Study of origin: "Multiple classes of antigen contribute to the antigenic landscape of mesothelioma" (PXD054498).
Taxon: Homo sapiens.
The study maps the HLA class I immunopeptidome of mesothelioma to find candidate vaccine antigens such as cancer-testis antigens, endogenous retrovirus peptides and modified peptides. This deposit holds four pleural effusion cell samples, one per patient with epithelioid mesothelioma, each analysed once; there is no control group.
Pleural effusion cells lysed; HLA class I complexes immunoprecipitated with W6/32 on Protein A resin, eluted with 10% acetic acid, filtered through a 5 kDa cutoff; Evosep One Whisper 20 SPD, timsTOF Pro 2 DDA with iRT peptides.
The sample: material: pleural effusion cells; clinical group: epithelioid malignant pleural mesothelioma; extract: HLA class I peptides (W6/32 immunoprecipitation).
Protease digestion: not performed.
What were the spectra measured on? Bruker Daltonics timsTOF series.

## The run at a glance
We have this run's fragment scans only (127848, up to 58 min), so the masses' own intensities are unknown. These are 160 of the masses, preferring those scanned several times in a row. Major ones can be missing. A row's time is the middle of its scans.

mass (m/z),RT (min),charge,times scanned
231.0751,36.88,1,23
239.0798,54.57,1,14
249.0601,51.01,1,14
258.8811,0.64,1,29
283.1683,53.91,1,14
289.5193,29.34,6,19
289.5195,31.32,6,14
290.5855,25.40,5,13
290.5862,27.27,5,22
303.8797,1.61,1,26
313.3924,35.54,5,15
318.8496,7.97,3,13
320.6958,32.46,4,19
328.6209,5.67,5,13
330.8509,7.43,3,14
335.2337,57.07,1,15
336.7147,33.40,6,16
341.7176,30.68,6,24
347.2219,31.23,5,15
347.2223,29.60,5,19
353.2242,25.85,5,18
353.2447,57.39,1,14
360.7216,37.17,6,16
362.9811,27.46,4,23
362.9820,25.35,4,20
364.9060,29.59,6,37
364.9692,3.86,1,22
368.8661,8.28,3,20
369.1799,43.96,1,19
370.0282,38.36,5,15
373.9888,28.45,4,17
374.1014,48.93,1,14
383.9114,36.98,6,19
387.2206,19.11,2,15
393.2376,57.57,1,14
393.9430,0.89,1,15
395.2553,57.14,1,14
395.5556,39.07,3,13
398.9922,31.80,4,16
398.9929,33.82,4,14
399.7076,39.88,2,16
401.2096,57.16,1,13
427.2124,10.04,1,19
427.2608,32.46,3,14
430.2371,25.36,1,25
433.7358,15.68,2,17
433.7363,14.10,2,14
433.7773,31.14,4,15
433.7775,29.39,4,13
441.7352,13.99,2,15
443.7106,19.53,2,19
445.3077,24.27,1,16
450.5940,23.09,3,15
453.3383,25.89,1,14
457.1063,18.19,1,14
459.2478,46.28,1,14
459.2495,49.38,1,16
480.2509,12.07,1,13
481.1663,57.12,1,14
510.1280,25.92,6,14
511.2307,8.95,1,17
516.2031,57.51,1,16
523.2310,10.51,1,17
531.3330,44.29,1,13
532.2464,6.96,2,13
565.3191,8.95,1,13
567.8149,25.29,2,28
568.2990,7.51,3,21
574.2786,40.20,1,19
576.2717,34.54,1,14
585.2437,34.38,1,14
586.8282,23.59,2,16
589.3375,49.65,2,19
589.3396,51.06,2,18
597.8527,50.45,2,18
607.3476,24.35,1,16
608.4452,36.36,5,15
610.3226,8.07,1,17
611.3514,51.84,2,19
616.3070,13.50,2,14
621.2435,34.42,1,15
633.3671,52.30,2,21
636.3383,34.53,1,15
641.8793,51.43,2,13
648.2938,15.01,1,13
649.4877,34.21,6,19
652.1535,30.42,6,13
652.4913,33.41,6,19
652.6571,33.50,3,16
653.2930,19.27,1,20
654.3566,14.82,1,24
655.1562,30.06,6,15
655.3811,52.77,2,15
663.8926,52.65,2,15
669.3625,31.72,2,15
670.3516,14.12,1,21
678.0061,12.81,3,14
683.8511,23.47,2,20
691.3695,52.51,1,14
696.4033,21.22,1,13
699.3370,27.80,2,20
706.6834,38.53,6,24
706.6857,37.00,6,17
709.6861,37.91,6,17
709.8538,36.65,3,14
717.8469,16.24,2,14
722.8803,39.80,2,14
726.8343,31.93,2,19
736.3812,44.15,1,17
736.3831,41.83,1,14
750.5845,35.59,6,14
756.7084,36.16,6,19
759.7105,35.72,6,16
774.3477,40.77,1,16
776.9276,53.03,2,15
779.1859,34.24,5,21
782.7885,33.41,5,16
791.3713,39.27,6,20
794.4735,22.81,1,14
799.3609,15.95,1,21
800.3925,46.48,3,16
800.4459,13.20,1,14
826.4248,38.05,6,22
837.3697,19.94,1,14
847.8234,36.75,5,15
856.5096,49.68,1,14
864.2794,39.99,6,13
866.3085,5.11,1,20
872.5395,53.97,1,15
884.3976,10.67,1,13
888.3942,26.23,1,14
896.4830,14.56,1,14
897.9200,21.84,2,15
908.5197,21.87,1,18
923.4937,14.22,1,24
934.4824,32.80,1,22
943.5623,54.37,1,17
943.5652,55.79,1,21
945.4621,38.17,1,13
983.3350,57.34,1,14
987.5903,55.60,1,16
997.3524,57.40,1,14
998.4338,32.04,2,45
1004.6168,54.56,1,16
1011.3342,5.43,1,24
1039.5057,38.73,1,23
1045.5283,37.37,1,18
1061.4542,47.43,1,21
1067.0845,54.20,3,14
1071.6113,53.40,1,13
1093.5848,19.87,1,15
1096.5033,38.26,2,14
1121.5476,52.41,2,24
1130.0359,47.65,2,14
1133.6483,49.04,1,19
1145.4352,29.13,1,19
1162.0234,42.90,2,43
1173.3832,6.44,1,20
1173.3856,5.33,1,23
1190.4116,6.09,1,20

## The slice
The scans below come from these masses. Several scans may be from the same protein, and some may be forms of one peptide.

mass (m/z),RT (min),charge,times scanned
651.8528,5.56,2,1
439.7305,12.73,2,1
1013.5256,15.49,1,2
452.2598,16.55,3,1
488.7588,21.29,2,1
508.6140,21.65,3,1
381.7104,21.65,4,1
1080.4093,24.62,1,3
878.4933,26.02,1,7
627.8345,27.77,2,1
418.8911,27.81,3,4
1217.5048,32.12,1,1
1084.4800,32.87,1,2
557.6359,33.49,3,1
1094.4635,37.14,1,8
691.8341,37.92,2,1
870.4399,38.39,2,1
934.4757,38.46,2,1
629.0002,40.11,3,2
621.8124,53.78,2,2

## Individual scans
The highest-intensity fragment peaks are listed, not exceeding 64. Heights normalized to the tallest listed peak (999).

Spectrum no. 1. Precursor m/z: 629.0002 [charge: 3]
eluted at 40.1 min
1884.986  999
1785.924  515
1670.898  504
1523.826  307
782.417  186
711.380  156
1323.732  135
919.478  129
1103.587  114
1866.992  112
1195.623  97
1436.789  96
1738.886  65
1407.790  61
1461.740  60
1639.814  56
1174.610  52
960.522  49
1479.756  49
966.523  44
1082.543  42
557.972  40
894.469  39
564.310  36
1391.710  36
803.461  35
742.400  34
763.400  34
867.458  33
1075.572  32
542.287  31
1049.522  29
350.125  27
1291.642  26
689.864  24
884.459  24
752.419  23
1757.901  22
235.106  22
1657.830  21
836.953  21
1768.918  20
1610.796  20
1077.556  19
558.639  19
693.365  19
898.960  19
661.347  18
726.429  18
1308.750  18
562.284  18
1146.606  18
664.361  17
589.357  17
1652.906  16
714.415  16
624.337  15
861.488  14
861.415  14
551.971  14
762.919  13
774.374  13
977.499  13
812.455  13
Peak assignments:
| m/z | ion |
|---|---|
| 564.310 | y5 |
| 711.380 | y6 +F |
| 782.417 | y7 +A |
| 919.478 | y8 +H |
| 1082.543 | y9 +Y |
| 1195.623 | y10 +L |
| 1436.789 | y12 +LK |
| 1523.826 | y13 +S |
| 1670.898 | y14 +F |
| 1785.924 | y15 +D |
| 562.284 | b5 |
| 803.461 | b7 +KL |
| 966.523 | b8 +Y |
| 1103.587 | b9 +H |
| 1174.610 | b10 +A |
| 661.347 | b11 2+ +F |
| 1479.756 | b13 +SA |
| 1610.796 | b14 +M |
| 1738.886 | b15 +K |
| 693.365 | y6-H2O |
| 884.459 | y15-H2O 2+ |
| 1461.740 | b13-H2O |
| 1075.572 | a9 |
| 1884.986 | parent |
| 235.106 | internal-FS |
Rank 1: VDFSLKLYHAFSAMKK
Conf.: very strong

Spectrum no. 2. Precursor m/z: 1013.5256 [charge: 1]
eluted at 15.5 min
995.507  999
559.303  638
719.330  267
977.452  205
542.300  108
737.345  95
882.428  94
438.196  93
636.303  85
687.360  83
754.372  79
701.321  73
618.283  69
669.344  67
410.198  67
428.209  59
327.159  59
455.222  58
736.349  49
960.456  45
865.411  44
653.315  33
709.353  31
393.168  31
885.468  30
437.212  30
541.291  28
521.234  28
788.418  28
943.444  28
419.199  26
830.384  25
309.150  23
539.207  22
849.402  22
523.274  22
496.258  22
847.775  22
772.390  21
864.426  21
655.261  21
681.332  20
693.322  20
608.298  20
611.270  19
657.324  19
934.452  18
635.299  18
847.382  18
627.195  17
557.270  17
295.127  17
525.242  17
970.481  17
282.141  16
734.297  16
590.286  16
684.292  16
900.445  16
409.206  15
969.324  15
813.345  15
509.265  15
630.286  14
Peak assignments:
| m/z | ion |
|---|---|
| 559.303 | y5 |
| 687.360 | y6 +Q |
| 788.418 | y7 +T |
| 885.468 | y8 +P |
| 327.159 | b3 +QPT |
| 455.222 | b4 +Q |
| 653.315 | b6 +PT |
| 754.372 | b7 +T |
| 882.428 | b8 +Q |
| 541.291 | y5-H2O |
| 669.344 | y6-H2O |
| 437.212 | b4-H2O |
| 438.196 | b4-NH3 |
| 635.299 | b6-H2O |
| 636.303 | b6-NH3 |
| 736.349 | b7-H2O |
| 737.345 | b7-NH3 |
| 864.426 | b8-H2O |
| 865.411 | b8-NH3 |
| 995.507 | parent-H2O |
| 428.209 | internal-TQPT |
Rank 1: QPTQPTTQL
Conf.: very strong

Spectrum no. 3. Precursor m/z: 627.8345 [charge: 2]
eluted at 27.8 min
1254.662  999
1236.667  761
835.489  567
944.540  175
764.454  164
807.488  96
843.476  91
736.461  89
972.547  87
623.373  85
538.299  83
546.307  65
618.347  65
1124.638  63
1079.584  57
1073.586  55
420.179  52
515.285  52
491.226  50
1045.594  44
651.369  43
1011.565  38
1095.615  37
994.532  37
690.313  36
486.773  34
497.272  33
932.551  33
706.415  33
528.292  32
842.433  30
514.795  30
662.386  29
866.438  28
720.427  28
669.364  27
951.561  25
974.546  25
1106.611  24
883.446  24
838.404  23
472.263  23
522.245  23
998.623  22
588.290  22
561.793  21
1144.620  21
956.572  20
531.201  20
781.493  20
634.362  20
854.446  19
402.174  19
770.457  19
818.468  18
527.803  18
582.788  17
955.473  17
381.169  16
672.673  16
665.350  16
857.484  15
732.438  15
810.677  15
Peak assignments:
| m/z | ion |
|---|---|
| 420.179 | y3 +HTY |
| 491.226 | y4 +A |
| 854.446 | y7 +HLL |
| 538.299 | b4 |
| 651.369 | b5 +L |
| 764.454 | b6 +L |
| 835.489 | b7 +A |
| 972.547 | b8 +H |
| 486.773 | b8 2+ |
| 1073.586 | b9 +T |
| 402.174 | y3-H2O |
| 634.362 | b5-NH3 |
| 818.468 | b7-NH3 |
| 528.292 | b9-H2O 2+ |
| 623.373 | a5 |
| 736.461 | a6 |
| 807.488 | a7 |
| 944.540 | a8 |
| 1045.594 | a9 |
| 1254.662 | parent |
Rank 1: RFPHLLAHTY
Conf.: very strong

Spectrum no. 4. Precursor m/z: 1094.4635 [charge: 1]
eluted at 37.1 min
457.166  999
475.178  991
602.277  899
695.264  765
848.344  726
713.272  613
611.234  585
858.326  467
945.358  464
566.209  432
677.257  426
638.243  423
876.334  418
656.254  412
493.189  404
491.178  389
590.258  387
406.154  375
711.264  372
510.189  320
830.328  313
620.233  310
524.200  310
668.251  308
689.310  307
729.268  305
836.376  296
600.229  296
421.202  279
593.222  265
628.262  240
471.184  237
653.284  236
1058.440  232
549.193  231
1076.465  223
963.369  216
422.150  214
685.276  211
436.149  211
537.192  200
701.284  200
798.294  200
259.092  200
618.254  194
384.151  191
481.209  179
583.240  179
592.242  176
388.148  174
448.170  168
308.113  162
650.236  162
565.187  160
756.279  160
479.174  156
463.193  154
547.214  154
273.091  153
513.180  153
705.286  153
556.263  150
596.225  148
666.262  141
Peak assignments:
| m/z | ion |
|---|---|
| 602.277 | y5 |
| 689.310 | y6 +S |
| 836.376 | y7 +F |
| 259.092 | b2 +EE |
| 406.154 | b3 +F |
| 493.189 | b4 +S |
| 656.254 | b5 +Y |
| 713.272 | b6 +G |
| 876.334 | b7 +Y |
| 963.369 | b8 +S |
| 421.202 | y4-H2O |
| 475.178 | b4-H2O |
| 638.243 | b5-H2O |
| 695.264 | b6-H2O |
| 858.326 | b7-H2O |
| 945.358 | b8-H2O |
| 628.262 | a5 |
| 685.276 | a6 |
| 848.344 | a7 |
| 384.151 | internal-YGY |
| 471.184 | internal-SYGY |
Rank 1: EEFSYGYSL
Conf.: very strong

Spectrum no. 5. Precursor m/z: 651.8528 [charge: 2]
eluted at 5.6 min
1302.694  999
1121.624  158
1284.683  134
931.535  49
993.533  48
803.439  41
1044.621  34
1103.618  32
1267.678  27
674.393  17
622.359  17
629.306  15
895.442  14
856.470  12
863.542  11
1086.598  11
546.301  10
Peak assignments:
| m/z | ion |
|---|---|
| 546.301 | y4 |
| 674.393 | y5 +K |
| 803.439 | y6 +E |
| 931.535 | y7 +K |
| 1044.621 | y8 +I |
| 629.306 | b5 |
| 856.470 | b7 +KV |
| 993.533 | b8 +H |
| 1121.624 | b9 +K |
| 1103.618 | b9-H2O |
| 1302.694 | parent |
Rank 1: EEIKEKVHKY
Conf.: very strong

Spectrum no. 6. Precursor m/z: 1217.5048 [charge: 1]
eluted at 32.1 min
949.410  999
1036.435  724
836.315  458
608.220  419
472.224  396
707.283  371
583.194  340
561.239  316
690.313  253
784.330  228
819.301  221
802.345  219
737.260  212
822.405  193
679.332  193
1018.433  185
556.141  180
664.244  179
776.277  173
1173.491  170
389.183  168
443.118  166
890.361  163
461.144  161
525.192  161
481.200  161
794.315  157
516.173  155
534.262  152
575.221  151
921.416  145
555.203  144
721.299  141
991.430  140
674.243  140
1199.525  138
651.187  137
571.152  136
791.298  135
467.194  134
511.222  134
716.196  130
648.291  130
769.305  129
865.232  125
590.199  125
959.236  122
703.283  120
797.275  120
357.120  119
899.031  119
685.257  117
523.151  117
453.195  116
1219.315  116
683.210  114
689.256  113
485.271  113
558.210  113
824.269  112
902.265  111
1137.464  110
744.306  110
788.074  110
Peak assignments:
| m/z | ion |
|---|---|
| 511.222 | y4 |
| 608.220 | b5 |
| 707.283 | b6 +V |
| 836.315 | b7 +E |
| 949.410 | b8 +L |
| 1036.435 | b9 +S |
| 590.199 | b5-H2O |
| 689.256 | b6-H2O |
| 1018.433 | b9-H2O |
| 921.416 | a8 |
| 1199.525 | parent-H2O |
| 461.144 | internal-ESDE |
Rank 1: FESDEVELSY
Conf.: very strong

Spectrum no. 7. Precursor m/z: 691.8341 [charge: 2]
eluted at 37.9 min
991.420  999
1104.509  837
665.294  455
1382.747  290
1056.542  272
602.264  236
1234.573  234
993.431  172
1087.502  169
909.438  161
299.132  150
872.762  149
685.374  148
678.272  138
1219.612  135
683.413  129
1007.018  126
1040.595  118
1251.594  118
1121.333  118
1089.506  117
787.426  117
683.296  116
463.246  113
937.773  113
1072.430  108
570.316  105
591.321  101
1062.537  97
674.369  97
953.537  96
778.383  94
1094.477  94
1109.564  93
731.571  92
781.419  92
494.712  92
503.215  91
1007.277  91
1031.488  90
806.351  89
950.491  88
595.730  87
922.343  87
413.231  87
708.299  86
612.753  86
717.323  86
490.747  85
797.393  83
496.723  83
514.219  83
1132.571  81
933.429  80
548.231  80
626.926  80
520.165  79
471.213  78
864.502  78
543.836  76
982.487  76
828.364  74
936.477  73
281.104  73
Peak assignments:
| m/z | ion |
|---|---|
| 1056.542 | y9 |
| 1219.612 | y10 +Y |
| 678.272 | b5 |
| 806.351 | b6 +Q |
| 991.420 | b8 +GQ |
| 1104.509 | b9 +L |
| 1251.594 | b10 +F |
| 1087.502 | b9-NH3 |
| 1234.573 | b10-NH3 |
| 299.132 | a2 |
Rank 1: YYVDHQGQLFL
Conf.: very strong

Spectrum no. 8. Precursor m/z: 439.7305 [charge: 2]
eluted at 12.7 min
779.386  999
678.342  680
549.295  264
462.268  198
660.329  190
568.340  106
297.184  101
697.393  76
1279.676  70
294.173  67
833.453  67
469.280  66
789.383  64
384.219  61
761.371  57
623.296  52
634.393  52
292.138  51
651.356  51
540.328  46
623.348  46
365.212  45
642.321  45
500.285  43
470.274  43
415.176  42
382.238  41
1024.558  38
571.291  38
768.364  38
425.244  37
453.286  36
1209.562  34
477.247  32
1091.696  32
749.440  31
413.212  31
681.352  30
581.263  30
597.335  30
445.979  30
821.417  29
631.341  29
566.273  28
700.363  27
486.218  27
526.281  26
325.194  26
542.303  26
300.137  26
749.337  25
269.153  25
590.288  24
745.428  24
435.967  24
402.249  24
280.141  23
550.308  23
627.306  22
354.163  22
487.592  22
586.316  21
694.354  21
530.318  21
Peak assignments:
| m/z | ion |
|---|---|
| 294.173 | y2 +KF |
| 365.212 | y3 +A |
| 462.268 | y4 +P |
| 549.295 | y5 +S |
| 678.342 | y6 +E |
| 779.386 | y7 +T |
| 660.329 | y6-H2O |
| 761.371 | y7-H2O |
| 297.184 | internal-PAK |
| 384.219 | internal-SPAK |
| 415.176 | internal-TESP |
| 550.308 | y5 iso1 |
Rank 1: VTESPAKF
Conf.: very strong

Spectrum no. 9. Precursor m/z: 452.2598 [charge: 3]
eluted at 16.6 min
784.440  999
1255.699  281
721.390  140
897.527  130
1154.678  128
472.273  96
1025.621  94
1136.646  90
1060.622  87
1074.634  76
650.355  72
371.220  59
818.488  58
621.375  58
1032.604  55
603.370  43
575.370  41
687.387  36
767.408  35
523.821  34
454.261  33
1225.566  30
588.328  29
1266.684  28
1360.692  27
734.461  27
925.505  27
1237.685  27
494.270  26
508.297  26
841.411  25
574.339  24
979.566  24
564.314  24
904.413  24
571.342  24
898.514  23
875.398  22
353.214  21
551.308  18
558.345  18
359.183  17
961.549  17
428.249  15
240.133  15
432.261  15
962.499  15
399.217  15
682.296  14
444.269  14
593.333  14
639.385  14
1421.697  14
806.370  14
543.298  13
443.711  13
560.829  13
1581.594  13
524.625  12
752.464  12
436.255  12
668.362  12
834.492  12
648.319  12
Peak assignments:
| m/z | ion |
|---|---|
| 588.328 | y4 |
| 687.387 | y5 +V |
| 784.440 | y6 +P |
| 897.527 | y7 +I |
| 1025.621 | y8 +K |
| 1154.678 | y9 +E |
| 1255.699 | y10 +T |
| 571.342 | b5 |
| 1060.622 | b9 |
| 767.408 | y6-NH3 |
| 1136.646 | y9-H2O |
| 1237.685 | y10-H2O |
| 472.273 | internal-TEKI |
| 603.370 | internal-PVRHL |
Rank 1: VTEKIPVRHLY
Conf.: very strong
Probable co-eluting peptide: SPAGVRTAF (2+), giving y4 494.270, y5 593.333, y6 650.355, y7 721.390

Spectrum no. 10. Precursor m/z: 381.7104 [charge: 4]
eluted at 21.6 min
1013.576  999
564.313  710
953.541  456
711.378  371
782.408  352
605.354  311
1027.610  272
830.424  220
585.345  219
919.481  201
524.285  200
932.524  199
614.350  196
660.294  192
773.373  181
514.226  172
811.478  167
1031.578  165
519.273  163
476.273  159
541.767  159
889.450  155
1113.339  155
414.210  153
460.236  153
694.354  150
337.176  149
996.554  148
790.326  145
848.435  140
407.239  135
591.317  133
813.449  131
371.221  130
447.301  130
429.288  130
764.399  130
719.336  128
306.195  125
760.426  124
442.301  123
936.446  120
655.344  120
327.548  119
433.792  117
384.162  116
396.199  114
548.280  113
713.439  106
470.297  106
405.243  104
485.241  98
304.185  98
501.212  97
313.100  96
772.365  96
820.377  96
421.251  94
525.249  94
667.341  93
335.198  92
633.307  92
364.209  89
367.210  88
Against scan 1, the neutral mass is about 361.17 Da lighter. Recurring here: scan 1's y5, y6, y7 and y8. Moved by the same mass: that scan's b7 to 442.301 (b4 here), b8 to 605.354 (b5 here), b10 to 813.449 (b7 here).
Peak assignments:
| m/z | ion |
|---|---|
| 564.313 | y5 |
| 711.378 | y6 +F |
| 782.408 | y7 +A |
| 919.481 | y8 +H |
| 460.236 | y8 2+ |
| 541.767 | y9 2+ +Y |
| 442.301 | b4 |
| 605.354 | b5 +Y |
| 813.449 | b7 +HA |
| 407.239 | b7 2+ |
| 524.285 | b9 2+ +FS |
| 694.354 | y6-NH3 |
| 764.399 | y7-H2O |
| 405.243 | internal-KLY |
| 414.210 | internal-LYH |
| 485.241 | internal-LYHA |
Rank 1: SLKLYHAFSAMKK
Conf.: very strong

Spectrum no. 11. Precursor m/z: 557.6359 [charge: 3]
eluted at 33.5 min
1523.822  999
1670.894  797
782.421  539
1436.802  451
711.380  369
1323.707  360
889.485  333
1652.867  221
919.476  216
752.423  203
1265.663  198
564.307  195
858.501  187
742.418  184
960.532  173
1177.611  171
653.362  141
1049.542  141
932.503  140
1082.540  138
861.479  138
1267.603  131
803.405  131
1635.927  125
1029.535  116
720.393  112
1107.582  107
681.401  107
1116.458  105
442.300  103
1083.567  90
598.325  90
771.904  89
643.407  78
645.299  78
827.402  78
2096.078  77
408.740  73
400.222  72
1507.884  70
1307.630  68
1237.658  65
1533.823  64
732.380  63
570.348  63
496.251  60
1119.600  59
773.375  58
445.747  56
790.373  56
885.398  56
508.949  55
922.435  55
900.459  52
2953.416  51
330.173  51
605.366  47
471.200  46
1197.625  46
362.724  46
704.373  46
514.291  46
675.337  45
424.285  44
Relative to scan 10, the neutral mass is about 147.07 Da heavier. The peaks in common include scan 10's y5, y6, y7 and y8. Shifted by that mass: scan 10's b5 to 752.423 (b6 here), b7 to 960.532 (b8 here).
Peak assignments:
| m/z | ion |
|---|---|
| 564.307 | y5 |
| 711.380 | y6 +F |
| 782.421 | y7 +A |
| 919.476 | y8 +H |
| 1082.540 | y9 +Y |
| 598.325 | y10 2+ +L |
| 1323.707 | y11 +K |
| 1436.802 | y12 +L |
| 1523.822 | y13 +S |
| 752.423 | b6 |
| 889.485 | b7 +H |
| 960.532 | b8 +A |
| 1107.582 | b9 +F |
| 1265.663 | b11 +SA |
| 653.362 | y11-H2O 2+ |
| 330.173 | b3-H2O |
| 1177.611 | b10-NH3 |
| 1237.658 | a11 |
| 1670.894 | parent |
| 442.300 | internal-SLKL |
Rank 1: FSLKLYHAFSAMKK
Conf.: very strong

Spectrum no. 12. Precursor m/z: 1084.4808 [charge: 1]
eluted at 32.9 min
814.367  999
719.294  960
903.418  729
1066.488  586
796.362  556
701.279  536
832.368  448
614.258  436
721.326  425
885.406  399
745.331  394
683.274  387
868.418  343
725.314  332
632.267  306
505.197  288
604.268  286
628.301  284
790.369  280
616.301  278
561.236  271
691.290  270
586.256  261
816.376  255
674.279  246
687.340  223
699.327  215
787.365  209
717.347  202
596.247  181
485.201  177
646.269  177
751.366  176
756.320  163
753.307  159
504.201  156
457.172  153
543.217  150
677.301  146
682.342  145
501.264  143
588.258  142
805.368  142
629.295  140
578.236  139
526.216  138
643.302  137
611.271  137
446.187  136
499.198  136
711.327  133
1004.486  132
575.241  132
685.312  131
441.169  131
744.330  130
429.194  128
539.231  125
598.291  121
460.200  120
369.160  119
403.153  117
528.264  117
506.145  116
Peak assignments:
| m/z | ion |
|---|---|
| 682.342 | y7 |
| 868.418 | y8 +W |
| 403.153 | b3 +SEW |
| 504.201 | b4 +T |
| 561.236 | b5 +G |
| 632.267 | b6 +A |
| 719.294 | b7 +S |
| 832.368 | b8 +L |
| 903.418 | b9 +A |
| 543.217 | b5-H2O |
| 614.258 | b6-H2O |
| 701.279 | b7-H2O |
| 814.367 | b8-H2O |
| 885.406 | b9-H2O |
| 604.268 | a6 |
| 1066.488 | parent-H2O |
Rank 1: SEWTGASLAY
Conf.: very strong

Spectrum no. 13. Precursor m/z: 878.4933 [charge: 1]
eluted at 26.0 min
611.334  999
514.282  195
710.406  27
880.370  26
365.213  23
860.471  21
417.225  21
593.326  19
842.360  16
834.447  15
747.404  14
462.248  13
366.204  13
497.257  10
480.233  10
Peak assignments:
| m/z | ion |
|---|---|
| 417.225 | y4 |
| 514.282 | y5 +P |
| 611.334 | y6 +P |
| 710.406 | y7 +V |
| 365.213 | b4 |
| 747.404 | b8 |
| 593.326 | y6-H2O |
| 860.471 | parent-H2O |
| 480.233 | internal-PPPTS |
Rank 1: APVPPPTSL
Conf.: very strong

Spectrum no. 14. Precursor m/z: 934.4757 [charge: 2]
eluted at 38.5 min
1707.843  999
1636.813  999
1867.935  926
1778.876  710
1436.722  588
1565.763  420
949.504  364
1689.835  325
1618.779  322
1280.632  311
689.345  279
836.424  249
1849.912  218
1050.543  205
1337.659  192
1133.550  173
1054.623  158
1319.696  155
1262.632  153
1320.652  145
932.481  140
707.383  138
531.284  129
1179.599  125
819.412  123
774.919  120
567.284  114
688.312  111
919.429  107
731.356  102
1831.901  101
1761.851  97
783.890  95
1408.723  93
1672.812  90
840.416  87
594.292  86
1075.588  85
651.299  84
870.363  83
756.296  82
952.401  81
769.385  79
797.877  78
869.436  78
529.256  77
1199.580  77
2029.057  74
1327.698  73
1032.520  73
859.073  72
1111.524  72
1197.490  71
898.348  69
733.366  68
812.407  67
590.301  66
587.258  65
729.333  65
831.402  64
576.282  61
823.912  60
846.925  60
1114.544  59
Peak assignments:
| m/z | ion |
|---|---|
| 531.284 | y6 |
| 689.345 | y8 +TG |
| 919.429 | y10 +TE |
| 1032.520 | y11 +L |
| 594.292 | b5 |
| 707.383 | b6 +L |
| 836.424 | b7 +E |
| 949.504 | b8 +L |
| 1050.543 | b9 +T |
| 1179.599 | b10 +E |
| 590.301 | b10 2+ |
| 1280.632 | b11 +T |
| 1337.659 | b12 +G |
| 1436.722 | b13 +V |
| 1565.763 | b14 +E |
| 1636.813 | b15 +A |
| 1707.843 | b16 +A |
| 1778.876 | b17 +A |
| 576.282 | b5-H2O |
| 819.412 | b7-NH3 |
| 932.481 | b8-NH3 |
| 1262.632 | b11-H2O |
| 1320.652 | b12-NH3 |
| 1618.779 | b15-H2O |
| 1689.835 | b16-H2O |
| 1761.851 | b17-NH3 |
| 1408.723 | a13 |
| 1867.935 | parent |
Rank 1: QHQTVLELTETGVEAAAA
Conf.: very strong

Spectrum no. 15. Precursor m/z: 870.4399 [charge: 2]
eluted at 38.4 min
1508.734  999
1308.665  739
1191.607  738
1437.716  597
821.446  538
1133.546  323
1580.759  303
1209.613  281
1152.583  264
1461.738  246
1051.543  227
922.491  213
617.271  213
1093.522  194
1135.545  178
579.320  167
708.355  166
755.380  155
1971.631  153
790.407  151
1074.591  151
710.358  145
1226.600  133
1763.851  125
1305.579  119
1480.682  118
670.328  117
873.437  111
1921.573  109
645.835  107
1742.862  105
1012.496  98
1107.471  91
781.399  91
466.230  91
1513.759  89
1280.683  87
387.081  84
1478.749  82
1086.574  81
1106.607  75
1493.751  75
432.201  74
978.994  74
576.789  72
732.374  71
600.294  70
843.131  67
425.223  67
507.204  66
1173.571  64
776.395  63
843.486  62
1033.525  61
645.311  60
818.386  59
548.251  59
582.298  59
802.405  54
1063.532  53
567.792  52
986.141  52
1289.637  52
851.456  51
Compared with scan 14, the neutral mass is about 128.07 Da lighter. Moved by the same mass: that scan's b5 to 466.230 (b4 here), b6 to 579.320 (b5 here), b7 to 708.355 (b6 here), b8 to 821.446 (b7 here), b9 to 922.491 (b8 here).
Peak assignments:
| m/z | ion |
|---|---|
| 432.201 | y5 |
| 818.386 | y9 |
| 466.230 | b4 |
| 579.320 | b5 +L |
| 708.355 | b6 +E |
| 821.446 | b7 +L |
| 922.491 | b8 +T |
| 1051.543 | b9 +E |
| 1152.583 | b10 +T |
| 576.789 | b10 2+ |
| 1209.613 | b11 +G |
| 1308.665 | b12 +V |
| 1437.716 | b13 +E |
| 1508.734 | b14 +A |
| 790.407 | b15 2+ +A |
| 1033.525 | b9-H2O |
| 1135.545 | b10-NH3 |
| 567.792 | b10-H2O 2+ |
| 1191.607 | b11-H2O |
| 645.835 | b12-H2O 2+ |
| 710.358 | b13-H2O 2+ |
| 781.399 | b15-H2O 2+ |
| 1280.683 | a12 |
Rank 1: HQTVLELTETGVEAAAA
Conf.: very strong

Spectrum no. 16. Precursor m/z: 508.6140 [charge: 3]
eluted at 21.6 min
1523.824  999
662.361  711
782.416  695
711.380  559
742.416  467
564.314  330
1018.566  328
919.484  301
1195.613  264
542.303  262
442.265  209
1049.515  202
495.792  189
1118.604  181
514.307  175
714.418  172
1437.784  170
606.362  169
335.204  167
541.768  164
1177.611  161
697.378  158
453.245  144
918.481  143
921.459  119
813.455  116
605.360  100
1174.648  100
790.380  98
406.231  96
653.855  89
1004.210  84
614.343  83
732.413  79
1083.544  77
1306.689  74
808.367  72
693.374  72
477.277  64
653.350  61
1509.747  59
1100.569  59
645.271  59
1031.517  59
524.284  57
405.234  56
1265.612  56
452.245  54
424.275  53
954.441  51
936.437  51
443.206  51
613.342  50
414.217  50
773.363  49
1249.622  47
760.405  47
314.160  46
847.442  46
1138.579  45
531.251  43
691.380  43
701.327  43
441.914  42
The same neutral mass as scan 10, at another charge and at about the same time. The peaks in common include that scan's b5, b7, b9 2+, y5, y6, y7, y8 and y9 2+.
Peak assignments:
| m/z | ion |
|---|---|
| 477.277 | y4 |
| 564.314 | y5 +S |
| 711.380 | y6 +F |
| 782.416 | y7 +A |
| 919.484 | y8 +H |
| 541.768 | y9 2+ +Y |
| 1195.613 | y10 +L |
| 662.361 | y11 2+ +K |
| 441.914 | y11 3+ |
| 605.360 | b5 |
| 742.416 | b6 +H |
| 813.455 | b7 +A |
| 524.284 | b9 2+ +FS |
| 1118.604 | b10 +A |
| 1249.622 | b11 +M |
| 693.374 | y6-H2O |
| 1177.611 | y10-H2O |
| 1306.689 | y11-NH3 |
| 653.350 | y11-H2O 2+ |
| 653.855 | y11-NH3 2+ |
| 1100.569 | b10-H2O |
| 714.418 | a6 |
| 1523.824 | parent |
| 443.206 | internal-HAFS |
| 542.303 | internal-KLYH |
Rank 1: SLKLYHAFSAMKK
Conf.: very strong

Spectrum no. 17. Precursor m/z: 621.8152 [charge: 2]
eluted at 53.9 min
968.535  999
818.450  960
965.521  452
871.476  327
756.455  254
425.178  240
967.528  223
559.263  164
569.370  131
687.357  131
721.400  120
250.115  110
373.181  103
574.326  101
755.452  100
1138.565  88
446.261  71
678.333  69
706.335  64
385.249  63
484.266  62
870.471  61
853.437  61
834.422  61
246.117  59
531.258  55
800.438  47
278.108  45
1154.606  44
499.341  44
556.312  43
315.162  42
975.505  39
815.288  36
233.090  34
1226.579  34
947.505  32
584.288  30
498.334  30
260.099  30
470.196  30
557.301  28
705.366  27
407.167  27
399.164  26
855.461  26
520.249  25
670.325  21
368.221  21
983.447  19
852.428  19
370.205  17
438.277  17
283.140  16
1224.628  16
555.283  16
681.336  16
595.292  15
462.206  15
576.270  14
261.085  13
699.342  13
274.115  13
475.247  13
Peak assignments:
| m/z | ion |
|---|---|
| 446.261 | y3 +WKL |
| 574.326 | y4 +Q |
| 721.400 | y5 +F |
| 818.450 | y6 +P |
| 965.521 | y7 +F |
| 278.108 | b2 +NY |
| 425.178 | b3 +F |
| 983.447 | b7 |
| 556.312 | y4-H2O |
| 557.301 | y4-NH3 |
| 260.099 | b2-H2O |
| 261.085 | b2-NH3 |
| 407.167 | b3-H2O |
| 250.115 | a2 |
| 373.181 | internal-PFQ |
| 462.206 | internal-FQW |
| 520.249 | internal-FPFQ |
| 559.263 | internal-PFQW |
| 687.357 | internal-PFQWK |
Rank 1: NYFPFQWKL
Conf.: very strong
Probable co-eluting peptide: SWPDWALPRL (2+), giving b2 274.115, y3 385.249, y4 498.334, y5 569.370, y6 755.452, y7 870.471, y8 967.528

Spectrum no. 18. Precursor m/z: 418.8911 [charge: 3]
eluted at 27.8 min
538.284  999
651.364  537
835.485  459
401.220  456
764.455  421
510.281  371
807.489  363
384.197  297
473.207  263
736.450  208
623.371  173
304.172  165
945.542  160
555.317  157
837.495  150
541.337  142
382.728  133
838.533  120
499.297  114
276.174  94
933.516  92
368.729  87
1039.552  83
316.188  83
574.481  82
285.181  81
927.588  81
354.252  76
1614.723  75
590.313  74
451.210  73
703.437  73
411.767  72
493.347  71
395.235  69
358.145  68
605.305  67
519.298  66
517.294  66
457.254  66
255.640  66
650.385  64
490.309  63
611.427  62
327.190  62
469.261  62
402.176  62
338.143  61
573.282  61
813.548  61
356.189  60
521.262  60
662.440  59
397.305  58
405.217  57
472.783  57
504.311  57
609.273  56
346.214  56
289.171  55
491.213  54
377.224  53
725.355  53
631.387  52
Same neutral mass as scan 3, in a different charge state and at about the same time. Shared peaks include that scan's b5, b6 and b7.
Peak assignments:
| m/z | ion |
|---|---|
| 491.213 | y4 |
| 304.172 | b2 +RF |
| 401.220 | b3 +P |
| 538.284 | b4 +H |
| 651.364 | b5 +L |
| 764.455 | b6 +L |
| 382.728 | b6 2+ |
| 835.485 | b7 +A |
| 402.176 | y3-H2O |
| 473.207 | y4-H2O |
| 384.197 | b3-NH3 |
| 521.262 | b4-NH3 |
| 276.174 | a2 |
| 510.281 | a4 |
| 623.371 | a5 |
| 736.450 | a6 |
| 807.489 | a7 |
Rank 1: RFPHLLAHTY
Conf.: very strong

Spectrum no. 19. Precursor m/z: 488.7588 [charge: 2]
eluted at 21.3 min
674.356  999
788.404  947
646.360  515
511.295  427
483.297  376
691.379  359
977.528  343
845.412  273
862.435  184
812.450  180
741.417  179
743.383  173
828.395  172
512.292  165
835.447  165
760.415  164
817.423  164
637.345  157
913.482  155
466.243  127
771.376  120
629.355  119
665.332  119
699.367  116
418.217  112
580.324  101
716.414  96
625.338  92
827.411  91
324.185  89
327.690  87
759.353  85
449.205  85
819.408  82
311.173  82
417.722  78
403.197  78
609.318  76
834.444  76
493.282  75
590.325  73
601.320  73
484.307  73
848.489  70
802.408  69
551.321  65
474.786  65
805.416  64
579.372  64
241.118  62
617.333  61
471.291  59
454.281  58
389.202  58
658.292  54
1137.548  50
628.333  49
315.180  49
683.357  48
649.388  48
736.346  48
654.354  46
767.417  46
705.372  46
Peak assignments:
| m/z | ion |
|---|---|
| 466.243 | y4 |
| 311.173 | b3 +GPR |
| 511.295 | b5 +SL |
| 674.356 | b6 +Y |
| 788.404 | b7 +N |
| 845.412 | b8 +G |
| 449.205 | y4-NH3 |
| 805.416 | y7-NH3 |
| 403.197 | y7-NH3 2+ |
| 493.282 | b5-H2O |
| 771.376 | b7-NH3 |
| 827.411 | b8-H2O |
| 828.395 | b8-NH3 |
| 483.297 | a5 |
| 646.360 | a6 |
| 760.415 | a7 |
| 817.423 | a8 |
| 454.281 | internal-PRSL |
| 617.333 | internal-PRSLY |
| 484.307 | a5 iso1 |
| 512.292 | b5 iso1 |
Rank 1: GPRSLYNGL
Conf.: very strong

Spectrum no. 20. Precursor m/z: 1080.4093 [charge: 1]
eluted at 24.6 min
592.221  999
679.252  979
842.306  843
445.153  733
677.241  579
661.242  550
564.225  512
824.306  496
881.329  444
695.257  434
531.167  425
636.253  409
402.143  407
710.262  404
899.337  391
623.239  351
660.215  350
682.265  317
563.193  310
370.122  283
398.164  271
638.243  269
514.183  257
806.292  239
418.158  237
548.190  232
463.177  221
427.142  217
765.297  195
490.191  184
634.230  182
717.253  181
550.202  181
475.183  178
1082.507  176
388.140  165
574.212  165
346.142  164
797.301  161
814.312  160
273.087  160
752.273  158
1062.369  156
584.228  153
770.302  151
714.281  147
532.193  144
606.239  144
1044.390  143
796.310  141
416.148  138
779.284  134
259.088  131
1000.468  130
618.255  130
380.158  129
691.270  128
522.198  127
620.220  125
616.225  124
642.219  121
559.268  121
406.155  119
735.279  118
Peak assignments:
| m/z | ion |
|---|---|
| 636.253 | y5 |
| 765.297 | y6 +E |
| 445.153 | b4 |
| 592.221 | b5 +F |
| 679.252 | b6 +S |
| 842.306 | b7 +Y |
| 899.337 | b8 +G |
| 618.255 | y5-H2O |
| 427.142 | b4-H2O |
| 574.212 | b5-H2O |
| 661.242 | b6-H2O |
| 824.306 | b7-H2O |
| 881.329 | b8-H2O |
| 564.225 | a5 |
| 814.312 | a7 |
| 380.158 | internal-FSY-H2O |
| 398.164 | internal-FSY |
| 406.155 | internal-EEF |
Rank 1: GEEEFSYGY
Conf.: very strong

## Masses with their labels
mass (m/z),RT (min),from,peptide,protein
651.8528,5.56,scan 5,EEIKEKVHKY,RASSF3
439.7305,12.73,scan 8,VTESPAKF,RASSF3
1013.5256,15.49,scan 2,QPTQPTTQL,SERPING1
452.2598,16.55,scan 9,VTEKIPVRHLY,HNRNPU
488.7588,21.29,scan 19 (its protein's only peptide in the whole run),GPRSLYNGL,UCP2 (rests on one peptide)
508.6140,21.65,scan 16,SLKLYHAFSAMKK,SERPING1
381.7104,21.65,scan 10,SLKLYHAFSAMKK,SERPING1
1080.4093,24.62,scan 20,GEEEFSYGY,HNRNPU
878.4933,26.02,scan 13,APVPPPTSL,MAN2C1
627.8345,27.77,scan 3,RFPHLLAHTY,ERN1
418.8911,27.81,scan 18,RFPHLLAHTY,ERN1
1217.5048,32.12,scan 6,FESDEVELSY,HNRNPU
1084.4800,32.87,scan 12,SEWTGASLAY,GNL3
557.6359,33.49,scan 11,FSLKLYHAFSAMKK,SERPING1
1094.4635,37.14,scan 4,EEFSYGYSL,HNRNPU
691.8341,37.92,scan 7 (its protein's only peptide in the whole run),YYVDHQGQLFL,C8orf82 (rests on one peptide)
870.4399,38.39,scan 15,HQTVLELTETGVEAAAA,SERPING1
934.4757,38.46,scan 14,QHQTVLELTETGVEAAAA,SERPING1
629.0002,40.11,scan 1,VDFSLKLYHAFSAMKK,SERPING1
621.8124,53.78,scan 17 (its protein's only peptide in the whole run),NYFPFQWKL,HGSNAT (rests on one peptide)

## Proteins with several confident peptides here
- Scans 1, 2, 10, 11, 14, 15 and 16: 6 peptides of Plasma protease C1 inhibitor (SERPING1, P05155). These scans cover residues 101-109, 147-162 and 442-459 of its 500 residues.
- Scans 4, 6, 9 and 20: 4 peptides of Heterogeneous nuclear ribonucleoprotein U (HNRNPU, Q00839). These scans cover residues 340-350, 373-383 and 412-421 of its 825 residues.
- Scans 5 and 8: 2 peptides of Ras association domain-containing protein 3 (RASSF3, Q86WH2). These scans cover residues 52-61 and 134-141 of its 238 residues.